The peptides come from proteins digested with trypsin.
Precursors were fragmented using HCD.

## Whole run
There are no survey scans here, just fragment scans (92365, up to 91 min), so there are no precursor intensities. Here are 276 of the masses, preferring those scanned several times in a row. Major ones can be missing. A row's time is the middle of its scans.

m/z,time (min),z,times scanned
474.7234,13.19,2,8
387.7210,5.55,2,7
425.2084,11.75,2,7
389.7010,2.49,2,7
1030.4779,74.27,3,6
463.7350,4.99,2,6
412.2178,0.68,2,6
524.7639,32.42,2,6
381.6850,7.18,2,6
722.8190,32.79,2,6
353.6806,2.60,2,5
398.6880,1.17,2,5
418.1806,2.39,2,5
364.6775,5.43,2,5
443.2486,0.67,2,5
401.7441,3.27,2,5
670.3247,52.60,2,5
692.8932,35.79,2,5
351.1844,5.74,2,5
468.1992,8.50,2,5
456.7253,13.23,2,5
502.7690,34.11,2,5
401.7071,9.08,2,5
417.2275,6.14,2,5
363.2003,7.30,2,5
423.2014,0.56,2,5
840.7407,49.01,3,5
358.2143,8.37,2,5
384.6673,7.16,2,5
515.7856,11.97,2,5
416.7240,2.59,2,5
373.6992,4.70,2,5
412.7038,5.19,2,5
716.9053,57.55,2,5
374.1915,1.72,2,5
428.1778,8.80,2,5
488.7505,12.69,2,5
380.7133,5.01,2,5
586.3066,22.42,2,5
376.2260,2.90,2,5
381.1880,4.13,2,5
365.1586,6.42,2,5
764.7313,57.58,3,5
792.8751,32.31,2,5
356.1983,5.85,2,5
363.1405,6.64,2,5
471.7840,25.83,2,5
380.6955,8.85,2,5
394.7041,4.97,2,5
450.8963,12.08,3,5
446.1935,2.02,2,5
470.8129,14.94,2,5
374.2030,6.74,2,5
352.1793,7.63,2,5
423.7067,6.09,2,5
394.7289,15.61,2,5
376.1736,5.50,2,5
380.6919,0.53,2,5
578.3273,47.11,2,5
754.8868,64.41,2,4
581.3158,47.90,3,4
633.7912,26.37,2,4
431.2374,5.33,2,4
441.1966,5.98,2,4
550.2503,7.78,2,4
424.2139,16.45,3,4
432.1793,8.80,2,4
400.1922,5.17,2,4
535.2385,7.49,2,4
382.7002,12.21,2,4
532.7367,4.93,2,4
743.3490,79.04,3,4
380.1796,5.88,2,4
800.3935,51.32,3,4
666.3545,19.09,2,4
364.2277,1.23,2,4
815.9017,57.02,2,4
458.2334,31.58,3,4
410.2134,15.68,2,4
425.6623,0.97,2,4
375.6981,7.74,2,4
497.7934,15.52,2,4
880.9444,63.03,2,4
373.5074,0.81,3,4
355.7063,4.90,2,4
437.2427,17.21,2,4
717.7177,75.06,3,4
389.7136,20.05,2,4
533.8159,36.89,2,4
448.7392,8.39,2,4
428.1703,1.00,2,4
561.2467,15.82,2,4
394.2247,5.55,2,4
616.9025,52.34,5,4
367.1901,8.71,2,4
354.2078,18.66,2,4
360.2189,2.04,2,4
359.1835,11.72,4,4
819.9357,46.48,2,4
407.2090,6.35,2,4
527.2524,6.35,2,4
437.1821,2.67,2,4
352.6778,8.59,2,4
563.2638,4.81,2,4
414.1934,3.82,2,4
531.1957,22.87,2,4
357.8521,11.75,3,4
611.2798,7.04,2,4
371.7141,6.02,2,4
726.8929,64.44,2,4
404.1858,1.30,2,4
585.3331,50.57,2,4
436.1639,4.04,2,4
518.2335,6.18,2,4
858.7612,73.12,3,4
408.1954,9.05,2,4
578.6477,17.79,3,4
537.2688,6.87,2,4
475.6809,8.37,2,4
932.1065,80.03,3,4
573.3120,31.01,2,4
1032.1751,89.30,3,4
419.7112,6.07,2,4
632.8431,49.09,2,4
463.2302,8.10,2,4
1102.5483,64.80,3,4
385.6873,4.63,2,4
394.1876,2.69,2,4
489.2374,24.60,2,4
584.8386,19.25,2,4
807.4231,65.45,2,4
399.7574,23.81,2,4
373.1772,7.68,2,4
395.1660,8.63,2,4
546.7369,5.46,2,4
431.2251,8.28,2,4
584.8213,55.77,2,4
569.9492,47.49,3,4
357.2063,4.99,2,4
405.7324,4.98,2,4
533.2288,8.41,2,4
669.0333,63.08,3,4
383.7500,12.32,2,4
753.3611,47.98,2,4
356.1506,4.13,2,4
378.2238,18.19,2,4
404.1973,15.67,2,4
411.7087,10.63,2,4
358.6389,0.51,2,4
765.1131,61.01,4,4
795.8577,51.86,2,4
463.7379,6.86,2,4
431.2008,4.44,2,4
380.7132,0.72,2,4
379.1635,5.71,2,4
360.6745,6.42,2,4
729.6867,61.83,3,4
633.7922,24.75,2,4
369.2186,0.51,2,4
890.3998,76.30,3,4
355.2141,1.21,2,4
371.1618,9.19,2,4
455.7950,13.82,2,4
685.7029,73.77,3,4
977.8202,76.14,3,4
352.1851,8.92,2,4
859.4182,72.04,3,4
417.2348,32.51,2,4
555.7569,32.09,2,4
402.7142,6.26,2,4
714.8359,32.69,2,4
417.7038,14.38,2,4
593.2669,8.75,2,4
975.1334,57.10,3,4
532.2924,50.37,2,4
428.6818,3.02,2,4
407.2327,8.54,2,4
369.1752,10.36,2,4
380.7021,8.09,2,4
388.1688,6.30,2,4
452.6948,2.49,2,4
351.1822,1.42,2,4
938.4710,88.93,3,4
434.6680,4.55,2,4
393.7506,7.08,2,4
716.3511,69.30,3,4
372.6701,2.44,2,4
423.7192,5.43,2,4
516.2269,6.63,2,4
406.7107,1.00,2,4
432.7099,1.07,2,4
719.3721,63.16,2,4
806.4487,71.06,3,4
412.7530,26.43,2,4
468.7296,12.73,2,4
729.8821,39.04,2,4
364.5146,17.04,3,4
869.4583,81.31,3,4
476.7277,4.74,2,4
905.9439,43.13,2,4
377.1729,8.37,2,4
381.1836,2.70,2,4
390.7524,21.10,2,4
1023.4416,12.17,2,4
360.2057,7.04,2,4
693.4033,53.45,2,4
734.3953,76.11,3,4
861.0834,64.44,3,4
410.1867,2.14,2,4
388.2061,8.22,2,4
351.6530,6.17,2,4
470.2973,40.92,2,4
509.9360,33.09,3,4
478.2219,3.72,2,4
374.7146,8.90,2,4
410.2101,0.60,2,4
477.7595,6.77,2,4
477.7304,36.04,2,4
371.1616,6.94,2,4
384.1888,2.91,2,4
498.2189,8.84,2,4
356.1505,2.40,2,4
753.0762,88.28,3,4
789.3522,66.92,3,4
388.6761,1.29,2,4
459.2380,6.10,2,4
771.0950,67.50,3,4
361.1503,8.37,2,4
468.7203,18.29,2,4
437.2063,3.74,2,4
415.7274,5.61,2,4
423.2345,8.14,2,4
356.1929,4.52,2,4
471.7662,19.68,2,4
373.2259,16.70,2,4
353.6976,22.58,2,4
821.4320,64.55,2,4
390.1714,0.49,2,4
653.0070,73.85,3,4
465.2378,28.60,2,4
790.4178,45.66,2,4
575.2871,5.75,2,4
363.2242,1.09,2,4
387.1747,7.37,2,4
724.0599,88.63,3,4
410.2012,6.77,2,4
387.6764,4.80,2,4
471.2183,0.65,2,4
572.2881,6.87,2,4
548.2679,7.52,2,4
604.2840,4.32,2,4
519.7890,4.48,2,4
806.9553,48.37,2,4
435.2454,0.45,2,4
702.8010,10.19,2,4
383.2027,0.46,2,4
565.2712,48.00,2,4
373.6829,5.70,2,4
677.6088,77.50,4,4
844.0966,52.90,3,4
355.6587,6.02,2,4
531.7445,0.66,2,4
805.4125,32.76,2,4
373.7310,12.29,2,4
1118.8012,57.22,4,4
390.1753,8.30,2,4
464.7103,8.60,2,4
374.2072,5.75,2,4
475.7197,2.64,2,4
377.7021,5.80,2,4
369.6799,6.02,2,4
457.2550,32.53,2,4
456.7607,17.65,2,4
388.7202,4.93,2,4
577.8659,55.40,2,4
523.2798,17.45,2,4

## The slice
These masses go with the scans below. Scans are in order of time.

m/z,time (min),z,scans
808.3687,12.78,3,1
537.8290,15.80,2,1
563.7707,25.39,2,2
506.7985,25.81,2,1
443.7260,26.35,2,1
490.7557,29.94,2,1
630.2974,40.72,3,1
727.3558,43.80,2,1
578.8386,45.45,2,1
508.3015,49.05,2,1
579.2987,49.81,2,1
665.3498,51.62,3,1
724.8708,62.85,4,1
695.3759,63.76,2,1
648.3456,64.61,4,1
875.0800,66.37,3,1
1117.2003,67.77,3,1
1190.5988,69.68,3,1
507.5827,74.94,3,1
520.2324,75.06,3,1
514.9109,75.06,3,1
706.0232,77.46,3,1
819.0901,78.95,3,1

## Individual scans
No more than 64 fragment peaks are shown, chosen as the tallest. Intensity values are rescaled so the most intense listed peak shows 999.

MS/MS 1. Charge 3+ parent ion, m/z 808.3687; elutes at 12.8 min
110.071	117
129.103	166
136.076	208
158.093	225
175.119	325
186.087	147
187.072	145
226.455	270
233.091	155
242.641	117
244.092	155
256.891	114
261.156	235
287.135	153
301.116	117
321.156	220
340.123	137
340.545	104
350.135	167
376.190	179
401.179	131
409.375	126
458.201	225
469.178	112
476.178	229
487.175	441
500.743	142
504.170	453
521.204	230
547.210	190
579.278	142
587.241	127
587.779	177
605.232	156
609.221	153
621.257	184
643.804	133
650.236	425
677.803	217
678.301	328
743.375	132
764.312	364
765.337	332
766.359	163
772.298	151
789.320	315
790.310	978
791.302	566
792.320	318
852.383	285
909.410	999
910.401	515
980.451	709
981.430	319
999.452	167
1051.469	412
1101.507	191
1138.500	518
Best candidate: DKRPDMANATGQSAAGSSSQSSNR, 90%
Peaks accounted for: y9 (909.410); y10 (980.451); y12 (1138.500); y11 (1051.469); y7 (765.337); b13-NH3++ (678.301); y1 (175.119); y8 (852.383); y1-NH3 (158.093); b13-H2O++ (677.803); y3 (376.190); b9 (999.452); y5-H2O++ (287.135); b11++ (579.278)

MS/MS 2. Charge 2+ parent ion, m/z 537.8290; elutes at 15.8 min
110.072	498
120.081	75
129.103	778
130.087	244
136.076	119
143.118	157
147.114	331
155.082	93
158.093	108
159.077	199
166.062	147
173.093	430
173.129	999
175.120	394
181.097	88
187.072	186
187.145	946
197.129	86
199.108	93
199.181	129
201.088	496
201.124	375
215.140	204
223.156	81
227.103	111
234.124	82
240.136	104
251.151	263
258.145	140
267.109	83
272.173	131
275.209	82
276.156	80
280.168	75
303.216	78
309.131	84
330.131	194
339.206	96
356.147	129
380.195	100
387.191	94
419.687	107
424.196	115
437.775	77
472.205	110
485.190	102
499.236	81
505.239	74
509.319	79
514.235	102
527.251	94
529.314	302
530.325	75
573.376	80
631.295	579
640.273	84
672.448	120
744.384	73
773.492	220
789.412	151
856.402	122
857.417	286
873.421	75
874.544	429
Best candidate: SLTTVQGLKK, 99%
Peaks accounted for: a2 (173.129); y1-H2O (129.103); y8 (874.544); b2 (201.124); y1 (147.114); precursor-NH3++ (529.314); y1-NH3 (130.087); y7 (773.492); y6 (672.448); y2 (275.209); y5 (573.376); y8++ (437.775)
Likely co-fragmented peptide: AEEIPEEEK (2+, m/z 537.25): b2 (201.088); y2 (276.156); b3 (330.131); y5 (631.295); y6 (744.384); y7 (873.421)

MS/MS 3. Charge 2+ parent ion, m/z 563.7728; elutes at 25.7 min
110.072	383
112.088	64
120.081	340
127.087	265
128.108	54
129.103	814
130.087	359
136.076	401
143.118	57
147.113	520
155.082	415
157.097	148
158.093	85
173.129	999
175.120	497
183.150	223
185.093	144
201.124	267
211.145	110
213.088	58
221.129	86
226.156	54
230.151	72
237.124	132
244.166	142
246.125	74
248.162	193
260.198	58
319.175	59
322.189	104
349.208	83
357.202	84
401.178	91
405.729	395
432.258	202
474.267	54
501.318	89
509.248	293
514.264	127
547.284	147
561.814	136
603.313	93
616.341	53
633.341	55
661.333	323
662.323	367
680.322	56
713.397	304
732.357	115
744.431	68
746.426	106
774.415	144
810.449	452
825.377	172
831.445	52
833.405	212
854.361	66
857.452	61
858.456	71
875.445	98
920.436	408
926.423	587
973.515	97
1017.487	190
Best candidate: TVTYDDLGSR, 99%
Peaks accounted for: a2 (173.129); y8 (926.423); y1 (175.120); imm Y (136.076); b2 (201.124); y4 (432.258); y7 (825.377); y5 (547.284); y1-NH3 (158.093); imm R-NH3 (112.088); y3 (319.175)

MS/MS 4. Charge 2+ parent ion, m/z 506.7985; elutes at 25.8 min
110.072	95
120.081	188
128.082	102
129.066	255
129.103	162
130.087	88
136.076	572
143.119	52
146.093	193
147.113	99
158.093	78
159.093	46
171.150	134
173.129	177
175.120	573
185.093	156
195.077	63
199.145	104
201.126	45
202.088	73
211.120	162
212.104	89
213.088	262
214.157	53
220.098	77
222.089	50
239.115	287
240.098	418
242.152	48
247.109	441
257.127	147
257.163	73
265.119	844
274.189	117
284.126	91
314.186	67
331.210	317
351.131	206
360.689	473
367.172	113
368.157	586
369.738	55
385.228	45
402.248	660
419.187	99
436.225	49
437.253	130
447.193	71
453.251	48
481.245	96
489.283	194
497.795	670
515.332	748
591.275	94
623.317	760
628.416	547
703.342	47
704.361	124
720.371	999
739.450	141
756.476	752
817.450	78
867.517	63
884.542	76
Best candidate: QQQLLAGVR, 99%
Peaks accounted for: y7 (756.476); y5 (515.332); precursor-H2O++ (497.795); y4 (402.248); b3-NH3 (368.157); y1 (175.120); y6 (628.416); b2-NH3 (240.098); y3 (331.210); b2-H2O (239.115); int(AG) (129.066); b2 (257.127); y7-NH3 (739.450); y2 (274.189); b3-H2O (367.172); b4-NH3 (481.245); y1-NH3 (158.093); y8 (884.542); y2-NH3 (257.163); y3-NH3 (314.186); y8-NH3 (867.517); int(QL-CO) (214.157); int(QL) (242.152)

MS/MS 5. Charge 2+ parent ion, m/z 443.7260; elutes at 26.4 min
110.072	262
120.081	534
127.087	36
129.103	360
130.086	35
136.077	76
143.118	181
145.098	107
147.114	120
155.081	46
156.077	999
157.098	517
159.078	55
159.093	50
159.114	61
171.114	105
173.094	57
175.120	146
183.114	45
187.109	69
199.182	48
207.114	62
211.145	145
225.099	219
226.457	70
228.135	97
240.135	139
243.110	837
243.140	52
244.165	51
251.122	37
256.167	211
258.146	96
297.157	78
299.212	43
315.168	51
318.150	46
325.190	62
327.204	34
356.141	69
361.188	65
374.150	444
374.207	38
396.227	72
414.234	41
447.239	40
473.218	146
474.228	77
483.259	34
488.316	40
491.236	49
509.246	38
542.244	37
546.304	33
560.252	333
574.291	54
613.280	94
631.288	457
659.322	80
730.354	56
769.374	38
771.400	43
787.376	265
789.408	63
Best candidate: VGVASVMSH, 99%
Peaks accounted for: y1 (156.077); y2 (243.110); b2 (157.098); y6 (631.288); y3 (374.150); a2 (129.103); y5 (560.252); y8 (787.376); imm H (110.072); y2-H2O (225.099); b3 (256.167); int(VA-CO) (143.118); y4 (473.218); int(VAS-H2O) (240.135); int(VA) (171.114); int(GVA) (228.135); int(VAS) (258.146); y6-H2O (613.280); b5-H2O (396.227); int(SV) (187.109); y3-H2O (356.141); int(SV-CO) (159.114); y7 (730.354); int(AS) (159.078); int(GVAS) (315.168); int(SVM) (318.150); b5 (414.234); y8-H2O (769.374); y5-H2O (542.244); b4 (327.204)

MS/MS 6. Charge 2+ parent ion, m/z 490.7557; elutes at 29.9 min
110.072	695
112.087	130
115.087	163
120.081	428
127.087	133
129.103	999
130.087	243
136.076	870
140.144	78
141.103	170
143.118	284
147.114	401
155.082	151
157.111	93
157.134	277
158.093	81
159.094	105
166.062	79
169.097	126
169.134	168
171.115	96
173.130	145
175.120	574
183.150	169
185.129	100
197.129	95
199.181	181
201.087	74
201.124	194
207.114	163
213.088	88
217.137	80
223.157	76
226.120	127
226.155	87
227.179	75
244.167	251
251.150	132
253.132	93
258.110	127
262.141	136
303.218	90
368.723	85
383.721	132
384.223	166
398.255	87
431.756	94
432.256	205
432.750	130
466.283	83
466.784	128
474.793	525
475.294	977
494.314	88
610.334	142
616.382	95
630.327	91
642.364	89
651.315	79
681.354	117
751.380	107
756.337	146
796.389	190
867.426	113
Best candidate: LADYLTER, 98%
Peaks accounted for: imm Y (136.076); y1 (175.120); a2 (157.134); y6 (796.389); imm R-NH3 (112.087); y5 (681.354); y7 (867.426); b2 (185.129); y1-H2O (157.111); y1-NH3 (158.093)

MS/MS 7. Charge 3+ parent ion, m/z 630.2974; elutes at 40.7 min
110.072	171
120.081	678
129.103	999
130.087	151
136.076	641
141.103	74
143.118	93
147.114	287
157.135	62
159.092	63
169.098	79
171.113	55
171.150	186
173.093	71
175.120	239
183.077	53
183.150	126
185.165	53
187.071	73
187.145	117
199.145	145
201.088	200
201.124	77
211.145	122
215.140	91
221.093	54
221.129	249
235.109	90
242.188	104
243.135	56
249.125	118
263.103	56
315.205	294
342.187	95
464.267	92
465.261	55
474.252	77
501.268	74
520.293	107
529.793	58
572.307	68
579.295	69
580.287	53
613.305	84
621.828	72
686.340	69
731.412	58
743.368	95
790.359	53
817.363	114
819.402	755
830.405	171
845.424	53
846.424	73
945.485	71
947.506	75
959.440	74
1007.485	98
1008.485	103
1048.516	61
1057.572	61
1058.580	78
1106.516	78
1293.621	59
Best candidate: none found

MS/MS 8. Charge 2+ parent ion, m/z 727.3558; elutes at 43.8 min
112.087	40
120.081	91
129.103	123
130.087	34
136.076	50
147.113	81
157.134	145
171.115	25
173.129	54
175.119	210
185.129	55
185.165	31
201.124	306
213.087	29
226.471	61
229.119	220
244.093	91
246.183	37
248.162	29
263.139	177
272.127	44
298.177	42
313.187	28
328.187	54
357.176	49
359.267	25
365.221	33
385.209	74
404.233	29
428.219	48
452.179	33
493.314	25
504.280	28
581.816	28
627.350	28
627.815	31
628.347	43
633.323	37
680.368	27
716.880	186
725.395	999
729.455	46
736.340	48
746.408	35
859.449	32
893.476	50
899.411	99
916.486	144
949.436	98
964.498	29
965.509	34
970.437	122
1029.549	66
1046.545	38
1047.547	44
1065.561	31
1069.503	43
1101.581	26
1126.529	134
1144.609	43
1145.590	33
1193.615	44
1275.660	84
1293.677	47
Best candidate: DLVGVAYTEEETK, 99%
Peaks accounted for: a2 (201.124); b2 (229.119); y10 (1126.529); y1-H2O (129.103); y8 (970.437); y7 (899.411); y1 (147.113); b4 (385.209); b3 (328.187); imm Y (136.076); y6 (736.340); y9 (1069.503); y1-NH3 (130.087); y2 (248.162)

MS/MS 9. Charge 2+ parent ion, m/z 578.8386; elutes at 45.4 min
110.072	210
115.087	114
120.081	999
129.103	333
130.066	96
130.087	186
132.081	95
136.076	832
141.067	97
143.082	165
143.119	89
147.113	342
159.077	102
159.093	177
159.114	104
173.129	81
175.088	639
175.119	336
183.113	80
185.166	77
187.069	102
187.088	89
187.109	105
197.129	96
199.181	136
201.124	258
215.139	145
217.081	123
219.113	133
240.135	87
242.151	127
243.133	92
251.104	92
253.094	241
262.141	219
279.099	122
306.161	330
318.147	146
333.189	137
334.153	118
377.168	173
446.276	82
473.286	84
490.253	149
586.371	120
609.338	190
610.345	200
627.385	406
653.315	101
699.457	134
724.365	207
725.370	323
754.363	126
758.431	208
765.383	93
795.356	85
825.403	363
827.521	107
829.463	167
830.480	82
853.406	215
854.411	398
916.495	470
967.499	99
Best candidate: SEIQILGQIR, 90%
Peaks accounted for: y1 (175.119); y6 (699.457); b2 (217.081); y5 (586.371); y7 (827.521); y4 (473.286)
Likely co-fragmented peptide: FWATYIDDK (2+, m/z 579.78): y1 (147.113); y2 (262.141); y3 (377.168); y4 (490.253); y5 (653.315); y6 (754.363); y7 (825.403)

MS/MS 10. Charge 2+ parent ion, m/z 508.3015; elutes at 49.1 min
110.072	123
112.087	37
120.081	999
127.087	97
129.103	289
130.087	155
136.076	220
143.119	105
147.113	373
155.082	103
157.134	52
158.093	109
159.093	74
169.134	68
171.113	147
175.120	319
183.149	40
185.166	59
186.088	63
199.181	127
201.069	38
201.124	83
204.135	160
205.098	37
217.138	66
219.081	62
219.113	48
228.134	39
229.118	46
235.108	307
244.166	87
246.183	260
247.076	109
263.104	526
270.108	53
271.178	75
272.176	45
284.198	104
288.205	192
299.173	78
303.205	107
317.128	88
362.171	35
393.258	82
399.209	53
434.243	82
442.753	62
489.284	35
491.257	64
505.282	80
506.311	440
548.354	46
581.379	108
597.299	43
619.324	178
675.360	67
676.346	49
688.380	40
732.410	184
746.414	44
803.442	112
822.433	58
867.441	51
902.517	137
Best candidate: LGLLNAMVGK, 99%
Peaks accounted for: y1 (147.113); y1-H2O (129.103); y7 (732.410); y6 (619.324); y2 (204.135); y1-NH3 (130.087); b2 (171.113); y9 (902.517); y3 (303.205); a2 (143.119); b3 (284.198); int(NAM) (317.128); y4 (434.243); y5 (505.282); int(LNA) (299.173)

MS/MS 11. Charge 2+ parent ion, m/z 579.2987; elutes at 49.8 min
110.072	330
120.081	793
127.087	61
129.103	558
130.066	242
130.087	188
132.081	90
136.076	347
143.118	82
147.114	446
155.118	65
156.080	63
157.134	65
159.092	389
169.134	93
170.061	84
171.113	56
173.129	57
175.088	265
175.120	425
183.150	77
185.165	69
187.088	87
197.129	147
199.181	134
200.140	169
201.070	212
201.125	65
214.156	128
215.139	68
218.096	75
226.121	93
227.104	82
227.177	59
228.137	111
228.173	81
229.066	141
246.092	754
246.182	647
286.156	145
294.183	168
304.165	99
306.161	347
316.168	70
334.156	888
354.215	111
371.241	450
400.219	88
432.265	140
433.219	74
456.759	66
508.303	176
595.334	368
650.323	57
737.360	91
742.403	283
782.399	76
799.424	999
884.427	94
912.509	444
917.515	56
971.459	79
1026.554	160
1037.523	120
Best candidate: MNLGFSHPVR, 99%
Peaks accounted for: y7 (799.424); imm F (120.081); b2 (246.092); y3 (371.241); y8 (912.509); y1 (175.120); y5 (595.334); imm H (110.072); y6 (742.403); y4 (508.303); int(NL-CO) (200.140); y9 (1026.554); int(PV) (197.129); b2-NH3 (229.066); int(NL) (228.137); y3-NH3 (354.215); int(PV-CO) (169.134); y7++ (400.219); int(LG-CO) (143.118); y7-NH3 (782.399); a2 (218.096); y8++ (456.759); int(LG) (171.113)

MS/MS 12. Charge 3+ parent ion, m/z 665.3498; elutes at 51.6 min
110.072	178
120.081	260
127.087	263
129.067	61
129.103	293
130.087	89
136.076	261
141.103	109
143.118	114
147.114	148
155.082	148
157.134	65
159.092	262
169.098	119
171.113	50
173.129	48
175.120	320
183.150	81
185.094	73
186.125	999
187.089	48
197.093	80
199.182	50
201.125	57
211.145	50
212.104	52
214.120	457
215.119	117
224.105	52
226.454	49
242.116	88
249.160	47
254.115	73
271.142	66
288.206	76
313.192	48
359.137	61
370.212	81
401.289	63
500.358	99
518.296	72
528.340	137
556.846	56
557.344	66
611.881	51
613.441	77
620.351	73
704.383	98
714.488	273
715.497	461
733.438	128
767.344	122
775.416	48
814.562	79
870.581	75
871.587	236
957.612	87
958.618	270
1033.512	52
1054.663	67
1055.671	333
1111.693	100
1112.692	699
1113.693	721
Best candidate: AILGHGAIPMGSNAWETLR, 85%
Peaks accounted for: y3-H2O++ (186.125); y1 (175.120); imm W (159.092); imm H (110.072); b8 (733.438); y5 (704.383); y2 (288.206); b7 (620.351); y4 (518.296); a2 (157.134); y9 (1033.512); y6 (775.416)

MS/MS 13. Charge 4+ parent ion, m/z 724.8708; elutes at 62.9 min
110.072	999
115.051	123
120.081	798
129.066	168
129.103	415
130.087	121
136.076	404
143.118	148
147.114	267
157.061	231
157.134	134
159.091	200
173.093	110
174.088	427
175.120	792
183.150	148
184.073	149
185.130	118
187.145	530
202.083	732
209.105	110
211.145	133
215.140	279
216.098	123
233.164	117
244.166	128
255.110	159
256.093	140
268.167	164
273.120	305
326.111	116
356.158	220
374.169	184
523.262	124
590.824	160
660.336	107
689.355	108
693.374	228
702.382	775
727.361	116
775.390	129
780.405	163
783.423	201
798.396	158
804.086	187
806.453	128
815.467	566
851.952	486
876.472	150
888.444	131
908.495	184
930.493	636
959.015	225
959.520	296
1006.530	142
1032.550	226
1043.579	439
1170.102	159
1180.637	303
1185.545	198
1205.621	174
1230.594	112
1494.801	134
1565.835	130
Best candidate: NSATLAGSMFTLHASQVHIDLPTLTDR, 99%
Peaks accounted for: imm H (110.072); imm F (120.081); y1 (175.120); y6 (702.382); b2 (202.083); y8 (930.493); y7 (815.467); int(TL-CO) (187.145); y15++ (851.952); y9 (1043.579); a2 (174.088); b3 (273.120); y10 (1180.637); y17++ isotope (959.520); int(TL) (215.140); y18++ (1032.550); y17++ (959.015); b4-H2O (356.158); y14++ (783.423); y22+++ (804.086); b4 (374.169); y16++ (908.495); y22++ (1205.621); int(AG) (129.066); y21+++ (780.405); y10++ (590.824); b3-H2O (255.110); y21++ (1170.102); b2-H2O (184.073); int(LP-CO) (183.150); b3-NH3 (256.093); int(LA-CO) (157.134); y13 (1494.801); int(LP) (211.145); y14 (1565.835); int(SQ) (216.098); int(LA) (185.130); int(AT) (173.093); int(HA) (209.105)

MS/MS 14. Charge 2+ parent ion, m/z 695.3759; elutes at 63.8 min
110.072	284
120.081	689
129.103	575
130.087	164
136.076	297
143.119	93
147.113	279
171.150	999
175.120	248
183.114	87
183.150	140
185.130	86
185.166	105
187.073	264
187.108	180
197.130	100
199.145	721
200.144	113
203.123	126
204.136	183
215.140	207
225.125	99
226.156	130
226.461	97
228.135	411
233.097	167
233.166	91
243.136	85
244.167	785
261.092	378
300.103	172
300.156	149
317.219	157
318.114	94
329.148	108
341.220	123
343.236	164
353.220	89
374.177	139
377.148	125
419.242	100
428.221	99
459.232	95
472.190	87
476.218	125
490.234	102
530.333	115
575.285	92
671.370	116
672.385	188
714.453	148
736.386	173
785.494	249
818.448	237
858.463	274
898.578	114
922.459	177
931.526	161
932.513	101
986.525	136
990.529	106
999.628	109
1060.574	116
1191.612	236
Best candidate: VVMELFNDVVPK, 99%
Peaks accounted for: a2 (171.150); y2 (244.167); b2 (199.145); imm F (120.081); y1-H2O (129.103); y1 (147.113); y7 (818.448); y10 (1191.612); y1-NH3 (130.087); y3 (343.236); y8 (931.526); int(MEL) (374.177); y2-H2O (226.156); int(FNDV) (476.218); int(FND) (377.148); y9 (1060.574); y6 (671.370); int(NDV) (329.148); int(LFND) (490.234); b4 (459.232)
Likely co-fragmented peptide: EGMATLAALNVLGK (2+, m/z 694.38): b2 (187.073); y2 (204.136); y3 (317.219); b3 (318.114); y5 (530.333); y7 (714.453); y8 (785.494); y9 (898.578); y10 (999.628)

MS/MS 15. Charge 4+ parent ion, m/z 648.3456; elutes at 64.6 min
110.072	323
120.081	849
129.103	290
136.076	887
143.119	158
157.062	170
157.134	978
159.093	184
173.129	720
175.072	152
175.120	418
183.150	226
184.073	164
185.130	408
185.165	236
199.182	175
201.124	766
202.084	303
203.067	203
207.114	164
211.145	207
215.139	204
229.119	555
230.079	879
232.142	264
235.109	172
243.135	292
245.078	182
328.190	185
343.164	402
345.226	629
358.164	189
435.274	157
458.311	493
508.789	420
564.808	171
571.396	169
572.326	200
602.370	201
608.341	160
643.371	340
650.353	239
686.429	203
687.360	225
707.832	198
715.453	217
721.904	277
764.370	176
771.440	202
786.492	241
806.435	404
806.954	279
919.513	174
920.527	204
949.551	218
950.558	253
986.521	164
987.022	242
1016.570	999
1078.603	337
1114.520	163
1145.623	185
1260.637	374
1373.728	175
Best candidate: AITVFSPDGHLFQVEYALEAVRK, 90%
Peaks accounted for: a2 (157.134); imm Y (136.076); imm F (120.081); b2 (185.130); y9 (1078.603); imm H (110.072); y1-H2O (129.103); y8 isotope (950.558); y17++ isotope (987.022); y7 (786.492); y8 (949.551); y6 (715.453); y5 (602.370); y17++ (986.521)

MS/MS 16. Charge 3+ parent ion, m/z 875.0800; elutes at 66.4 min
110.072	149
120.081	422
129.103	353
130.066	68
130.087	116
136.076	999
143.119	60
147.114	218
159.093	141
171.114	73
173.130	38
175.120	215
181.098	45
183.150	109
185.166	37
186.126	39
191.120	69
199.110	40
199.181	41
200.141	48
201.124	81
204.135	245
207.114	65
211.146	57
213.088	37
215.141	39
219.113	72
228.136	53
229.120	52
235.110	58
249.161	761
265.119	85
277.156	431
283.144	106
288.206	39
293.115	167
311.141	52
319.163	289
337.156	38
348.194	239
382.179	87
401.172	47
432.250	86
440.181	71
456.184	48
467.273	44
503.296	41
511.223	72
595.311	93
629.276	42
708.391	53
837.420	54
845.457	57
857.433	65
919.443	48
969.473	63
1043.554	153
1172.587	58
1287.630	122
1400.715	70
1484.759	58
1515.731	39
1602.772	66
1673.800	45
Best candidate: YIAFYEYASDIDEPTHLYIN[Deamidated]GK, 99%
Peaks accounted for: imm Y (136.076); a2 (249.161); b2 (277.156); imm F (120.081); y1-H2O (129.103); y3 (319.163); y2 (204.135); b3 (348.194); y1 (147.114); int(YE) (293.115); y9 (1043.554); imm H (110.072); y11 (1287.630); y1-NH3 (130.087); int(FY-CO) (283.144); y5 (595.311); int(AFY) (382.179); y4 (432.250); int(YE-CO) (265.119); int(DI-CO) (201.124); int(PT-CO) (171.114); int(AF) (219.113); int(AFYE) (511.223); int(FYE) (440.181); y12 (1400.715); int(AF-CO) (191.120); y14 (1602.772); int(YA-CO) (207.114); y10 (1172.587); int(YA) (235.110); y7 (845.457); y15++ (837.420); y6 (708.391); int(FY) (311.141); int(DI) (229.120); int(PT-H2O) (181.098); y15 (1673.800); int(PT) (199.110); y2-H2O (186.126); y13 (1515.731)

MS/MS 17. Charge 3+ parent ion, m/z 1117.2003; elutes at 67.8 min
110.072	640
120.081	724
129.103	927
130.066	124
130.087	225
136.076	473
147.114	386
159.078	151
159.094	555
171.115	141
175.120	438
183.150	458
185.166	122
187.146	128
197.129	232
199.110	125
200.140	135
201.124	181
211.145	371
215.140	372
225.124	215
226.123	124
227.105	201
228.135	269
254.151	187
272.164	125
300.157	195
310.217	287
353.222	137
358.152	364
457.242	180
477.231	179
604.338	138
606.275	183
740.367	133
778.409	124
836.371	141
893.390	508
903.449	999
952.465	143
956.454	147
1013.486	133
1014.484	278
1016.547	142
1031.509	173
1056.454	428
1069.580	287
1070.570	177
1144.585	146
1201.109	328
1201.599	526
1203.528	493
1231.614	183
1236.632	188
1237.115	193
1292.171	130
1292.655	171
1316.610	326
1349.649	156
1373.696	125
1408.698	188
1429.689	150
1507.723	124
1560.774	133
Best candidate: SALNAVDDGHAGLQGLGGDATLLFYGTEEGSEGK, 90%
Peaks accounted for: y1-H2O (129.103); imm F (120.081); imm H (110.072); y9 (893.390); y11 (1203.528); imm Y (136.076); y10 (1056.454); y1 (147.114); y12 (1316.610); int(GLG) (228.135); y1-NH3 (130.087); b3-H2O (254.151); y6 (606.275); b5 (457.242); y5 (477.231); b14 (1349.649); b2 (159.078); y13 (1429.689); b21-NH3++ (952.465); y8 (836.371); b3 (272.164)

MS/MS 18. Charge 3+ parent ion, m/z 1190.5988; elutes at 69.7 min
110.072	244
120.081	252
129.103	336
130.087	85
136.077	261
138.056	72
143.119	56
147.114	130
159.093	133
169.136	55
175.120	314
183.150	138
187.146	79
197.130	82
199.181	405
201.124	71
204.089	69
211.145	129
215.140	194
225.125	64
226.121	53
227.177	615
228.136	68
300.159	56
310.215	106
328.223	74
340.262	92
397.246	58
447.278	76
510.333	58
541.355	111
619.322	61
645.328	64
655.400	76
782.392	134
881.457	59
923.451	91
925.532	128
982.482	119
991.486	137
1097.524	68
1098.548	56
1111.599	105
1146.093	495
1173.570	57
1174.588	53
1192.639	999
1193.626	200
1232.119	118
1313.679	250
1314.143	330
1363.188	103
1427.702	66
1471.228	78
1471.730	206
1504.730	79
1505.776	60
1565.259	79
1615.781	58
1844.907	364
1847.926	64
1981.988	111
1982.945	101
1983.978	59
Best candidate: ILLTSTSEVYGDPLVHPQDETYWGNVNPIGVR, 99%
Peaks accounted for: b2 (227.177); y20++ (1146.093); a2 (199.181); y16 (1844.907); b23-H2O++ (1314.143); y1 (175.120); imm Y (136.077); imm H (110.072); y26++ isotope (1471.730); int(LT) (215.140); int(PL-CO) (183.150); y17++ (991.486); imm W (159.093); int(PL) (211.145); y9 (925.532); y17-H2O++ (982.482); y22++ (1232.119); y5 (541.355); y17 (1981.988); int(PLV) (310.215); y10 (1111.599); y24++ (1363.188); b3 (340.262); int(LT-H2O) (197.130); int(LT-CO) (187.146); y28++ (1565.259); y26++ (1471.228); int(PLVH) (447.278); y6 (655.400); int(LLT) (328.223); y25++ (1427.702); y29++ (1615.781); b5-H2O (510.333); int(PQ) (226.121)

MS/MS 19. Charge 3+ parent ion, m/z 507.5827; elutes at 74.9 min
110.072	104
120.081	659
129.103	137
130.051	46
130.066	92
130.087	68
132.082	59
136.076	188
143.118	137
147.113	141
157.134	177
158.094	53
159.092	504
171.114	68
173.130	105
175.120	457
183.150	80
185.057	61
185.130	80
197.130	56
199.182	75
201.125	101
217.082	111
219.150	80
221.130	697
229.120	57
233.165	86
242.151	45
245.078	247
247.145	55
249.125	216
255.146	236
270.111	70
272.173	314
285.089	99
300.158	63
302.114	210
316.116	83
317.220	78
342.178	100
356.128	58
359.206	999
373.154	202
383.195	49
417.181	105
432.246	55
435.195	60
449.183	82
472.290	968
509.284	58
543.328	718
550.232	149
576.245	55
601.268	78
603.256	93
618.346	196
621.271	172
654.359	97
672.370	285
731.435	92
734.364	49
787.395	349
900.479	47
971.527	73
Best candidate: TFWDALDEAISPR, 99%
Peaks accounted for: y3 (359.206); y4 (472.290); y5 (543.328); a2 (221.130); imm F (120.081); imm W (159.092); y1 (175.120); y7 (787.395); y2 (272.173); y6 (672.370); int(DE) (245.078); y2-NH3 (255.146); b2 (249.125); int(WD) (302.114); int(WDA) (373.154); int(AL-CO) (157.134); b5 (621.271); b4 (550.232); int(DE-CO) (217.082); int(IS-CO) (173.130); int(IS) (201.125); y3-NH3 (342.178); y6-H2O (654.359); b5-H2O (603.256); int(DEA) (316.116); int(FWD) (449.183); int(AL) (185.130); y9 (971.527); int(DAL) (300.158); int(LD) (229.120); y1-NH3 (158.094); y8 (900.479)

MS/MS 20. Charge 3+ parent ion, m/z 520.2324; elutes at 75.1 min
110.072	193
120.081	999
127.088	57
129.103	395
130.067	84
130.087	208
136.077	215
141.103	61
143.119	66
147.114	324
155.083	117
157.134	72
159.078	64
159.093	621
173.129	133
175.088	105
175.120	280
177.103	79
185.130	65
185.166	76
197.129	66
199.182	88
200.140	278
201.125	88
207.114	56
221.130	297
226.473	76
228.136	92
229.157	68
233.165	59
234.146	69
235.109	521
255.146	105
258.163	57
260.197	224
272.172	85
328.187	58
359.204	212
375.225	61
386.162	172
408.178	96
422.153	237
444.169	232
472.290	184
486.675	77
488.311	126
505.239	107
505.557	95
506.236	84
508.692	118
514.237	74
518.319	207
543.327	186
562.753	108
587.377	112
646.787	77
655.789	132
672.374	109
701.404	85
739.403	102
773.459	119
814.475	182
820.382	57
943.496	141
Against scan 19, this peptide measures about 37.95 Da heavier. The peaks in common include scan 19's y1, y2, y3, y4, y5 and y6.
Best candidate: TFWDALDEAISPR and a calcium ion in place of two protons (+37.947 Da), position not fixed by the fragments, 90%
Peaks accounted for: imm F (120.081); imm W (159.093); a2 (221.130); y1 (175.120); y3 (359.204); y5 (543.327); y4 (472.290); y11++ (655.789); y6 (672.374); y10++ (562.753); y9++ (505.239); y2-NH3 (255.146); y4-NH3++ (228.136); y2 (272.172); y11-H2O++ (646.787); precursor-H2O+++ (514.237)

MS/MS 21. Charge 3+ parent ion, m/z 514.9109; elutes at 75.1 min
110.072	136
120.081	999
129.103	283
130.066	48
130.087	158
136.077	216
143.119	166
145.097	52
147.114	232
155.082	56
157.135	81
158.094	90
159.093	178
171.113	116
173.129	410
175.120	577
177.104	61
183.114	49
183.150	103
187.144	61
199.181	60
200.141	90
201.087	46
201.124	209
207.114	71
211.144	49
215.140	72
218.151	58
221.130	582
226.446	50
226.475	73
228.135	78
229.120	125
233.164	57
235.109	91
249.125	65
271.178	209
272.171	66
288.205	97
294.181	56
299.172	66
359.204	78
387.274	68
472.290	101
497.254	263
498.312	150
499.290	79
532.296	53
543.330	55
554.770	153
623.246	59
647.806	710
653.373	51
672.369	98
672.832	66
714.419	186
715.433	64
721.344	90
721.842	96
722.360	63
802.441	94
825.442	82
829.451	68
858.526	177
Compared with scan 19, this peptide measures about 21.98 Da heavier. Shared peaks include that scan's b2, y1, y2, y3, y4, y5 and y6.
Best candidate: TFWDALDEAISPR with a sodium ion in place of a proton (+21.982 Da); the site is not settled, 90%
Peaks accounted for: imm F (120.081); y11++ (647.806); a2 (221.130); y1 (175.120); int(IS-CO) (173.129); y9++ (497.254); int(IS) (201.124); imm W (159.093); y10++ (554.770); y4 (472.290); y6 (672.369); y12++ isotope (721.842); y12++ (721.344); y1-NH3 (158.094); y4-NH3++ (228.135); y3 (359.204); y2 (272.171); b2 (249.125); y5 (543.330); int(IS-H2O) (183.114); int(EA) (201.087)

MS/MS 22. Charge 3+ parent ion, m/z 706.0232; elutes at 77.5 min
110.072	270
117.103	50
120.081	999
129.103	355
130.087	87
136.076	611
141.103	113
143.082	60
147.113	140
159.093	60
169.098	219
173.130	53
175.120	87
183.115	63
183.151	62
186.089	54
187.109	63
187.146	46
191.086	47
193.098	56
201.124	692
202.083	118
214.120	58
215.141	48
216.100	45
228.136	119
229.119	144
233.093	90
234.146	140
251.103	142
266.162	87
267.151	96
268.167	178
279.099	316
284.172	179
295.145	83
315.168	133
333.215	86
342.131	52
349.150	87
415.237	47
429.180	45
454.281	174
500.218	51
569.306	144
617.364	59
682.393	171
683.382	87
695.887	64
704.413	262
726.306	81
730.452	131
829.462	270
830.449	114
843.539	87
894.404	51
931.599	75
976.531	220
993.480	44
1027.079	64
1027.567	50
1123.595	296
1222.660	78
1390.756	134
Best candidate: YDVQGYPAVFFFIDGLHK, 99%
Peaks accounted for: imm F (120.081); int(ID-CO) (201.124); imm Y (136.076); y1-H2O (129.103); b2 (279.099); y9 (1123.595); y7 (829.462); imm H (110.072); y8 (976.531); int(PA) (169.098); y2 (284.172); int(PAV) (268.167); y4 (454.281); y6 (682.393); int(ID) (229.119); y5 (569.306); a2 (251.103); y1 (147.113); y12 (1390.756); int(VQ) (228.136); int(PA-CO) (141.103); int(FF-CO) (267.151); y1-NH3 (130.087); y2-H2O (266.162); int(QGY) (349.150); int(FF) (295.145); b6 (726.306); y10 (1222.660); y12++ (695.887); int(QG) (186.089); b8 (894.404); y7++ (415.237); b9 (993.480)

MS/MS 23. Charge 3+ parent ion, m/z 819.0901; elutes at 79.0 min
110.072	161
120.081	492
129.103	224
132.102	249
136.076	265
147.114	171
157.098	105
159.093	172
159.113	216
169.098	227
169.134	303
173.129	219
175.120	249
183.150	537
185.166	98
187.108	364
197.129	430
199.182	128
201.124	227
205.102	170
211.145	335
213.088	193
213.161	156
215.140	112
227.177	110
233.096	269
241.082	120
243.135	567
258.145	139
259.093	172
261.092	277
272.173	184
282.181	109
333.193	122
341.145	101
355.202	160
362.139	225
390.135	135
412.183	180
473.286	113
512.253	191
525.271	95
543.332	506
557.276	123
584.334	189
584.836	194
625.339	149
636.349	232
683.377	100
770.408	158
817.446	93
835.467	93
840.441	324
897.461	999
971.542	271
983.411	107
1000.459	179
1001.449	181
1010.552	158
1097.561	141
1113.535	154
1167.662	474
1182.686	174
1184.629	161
Best candidate: ISPDPIFLTSEASSIGGFYAINR, 90%
Peaks accounted for: y8 (897.461); imm F (120.081); y7 (840.441); imm Y (136.076); y1 (175.120); y5 (636.349); b2 (201.124); a2 (173.129); b7 (770.408); y9 (1010.552); int(SIG) (258.145); y4 (473.286); int(PDPIFL) (683.377)

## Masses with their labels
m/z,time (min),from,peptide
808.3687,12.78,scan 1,DKRPDMANATGQSAAGSSSQSSNR
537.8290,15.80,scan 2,SLTTVQGLKK
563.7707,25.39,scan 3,TVTYDDLGSR
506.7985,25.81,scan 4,QQQLLAGVR
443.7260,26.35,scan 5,VGVASVMSH
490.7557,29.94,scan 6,LADYLTER
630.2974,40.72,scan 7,not assigned
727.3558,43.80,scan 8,DLVGVAYTEEETK
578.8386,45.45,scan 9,SEIQILGQIR
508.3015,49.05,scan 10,LGLLNAMVGK
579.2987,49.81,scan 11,MNLGFSHPVR
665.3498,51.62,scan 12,AILGHGAIPMGSNAWETLR
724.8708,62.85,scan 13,NSATLAGSMFTLHASQVHIDLPTLTDR
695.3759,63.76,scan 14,VVMELFNDVVPK
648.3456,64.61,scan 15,AITVFSPDGHLFQVEYALEAVRK
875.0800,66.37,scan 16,YIAFYEYASDIDEPTHLYIN[Deamidated]GK
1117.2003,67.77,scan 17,SALNAVDDGHAGLQGLGGDATLLFYGTEEGSEGK
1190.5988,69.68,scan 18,ILLTSTSEVYGDPLVHPQDETYWGNVNPIGVR
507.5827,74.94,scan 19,TFWDALDEAISPR
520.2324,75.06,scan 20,"TFWDALDEAISPR plus a calcium ion in place of two protons (+37.947 Da), site not determined"
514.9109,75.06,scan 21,"TFWDALDEAISPR plus a sodium ion in place of a proton (+21.982 Da), site not determined"
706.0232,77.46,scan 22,YDVQGYPAVFFFIDGLHK
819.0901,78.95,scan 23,ISPDPIFLTSEASSIGGFYAINR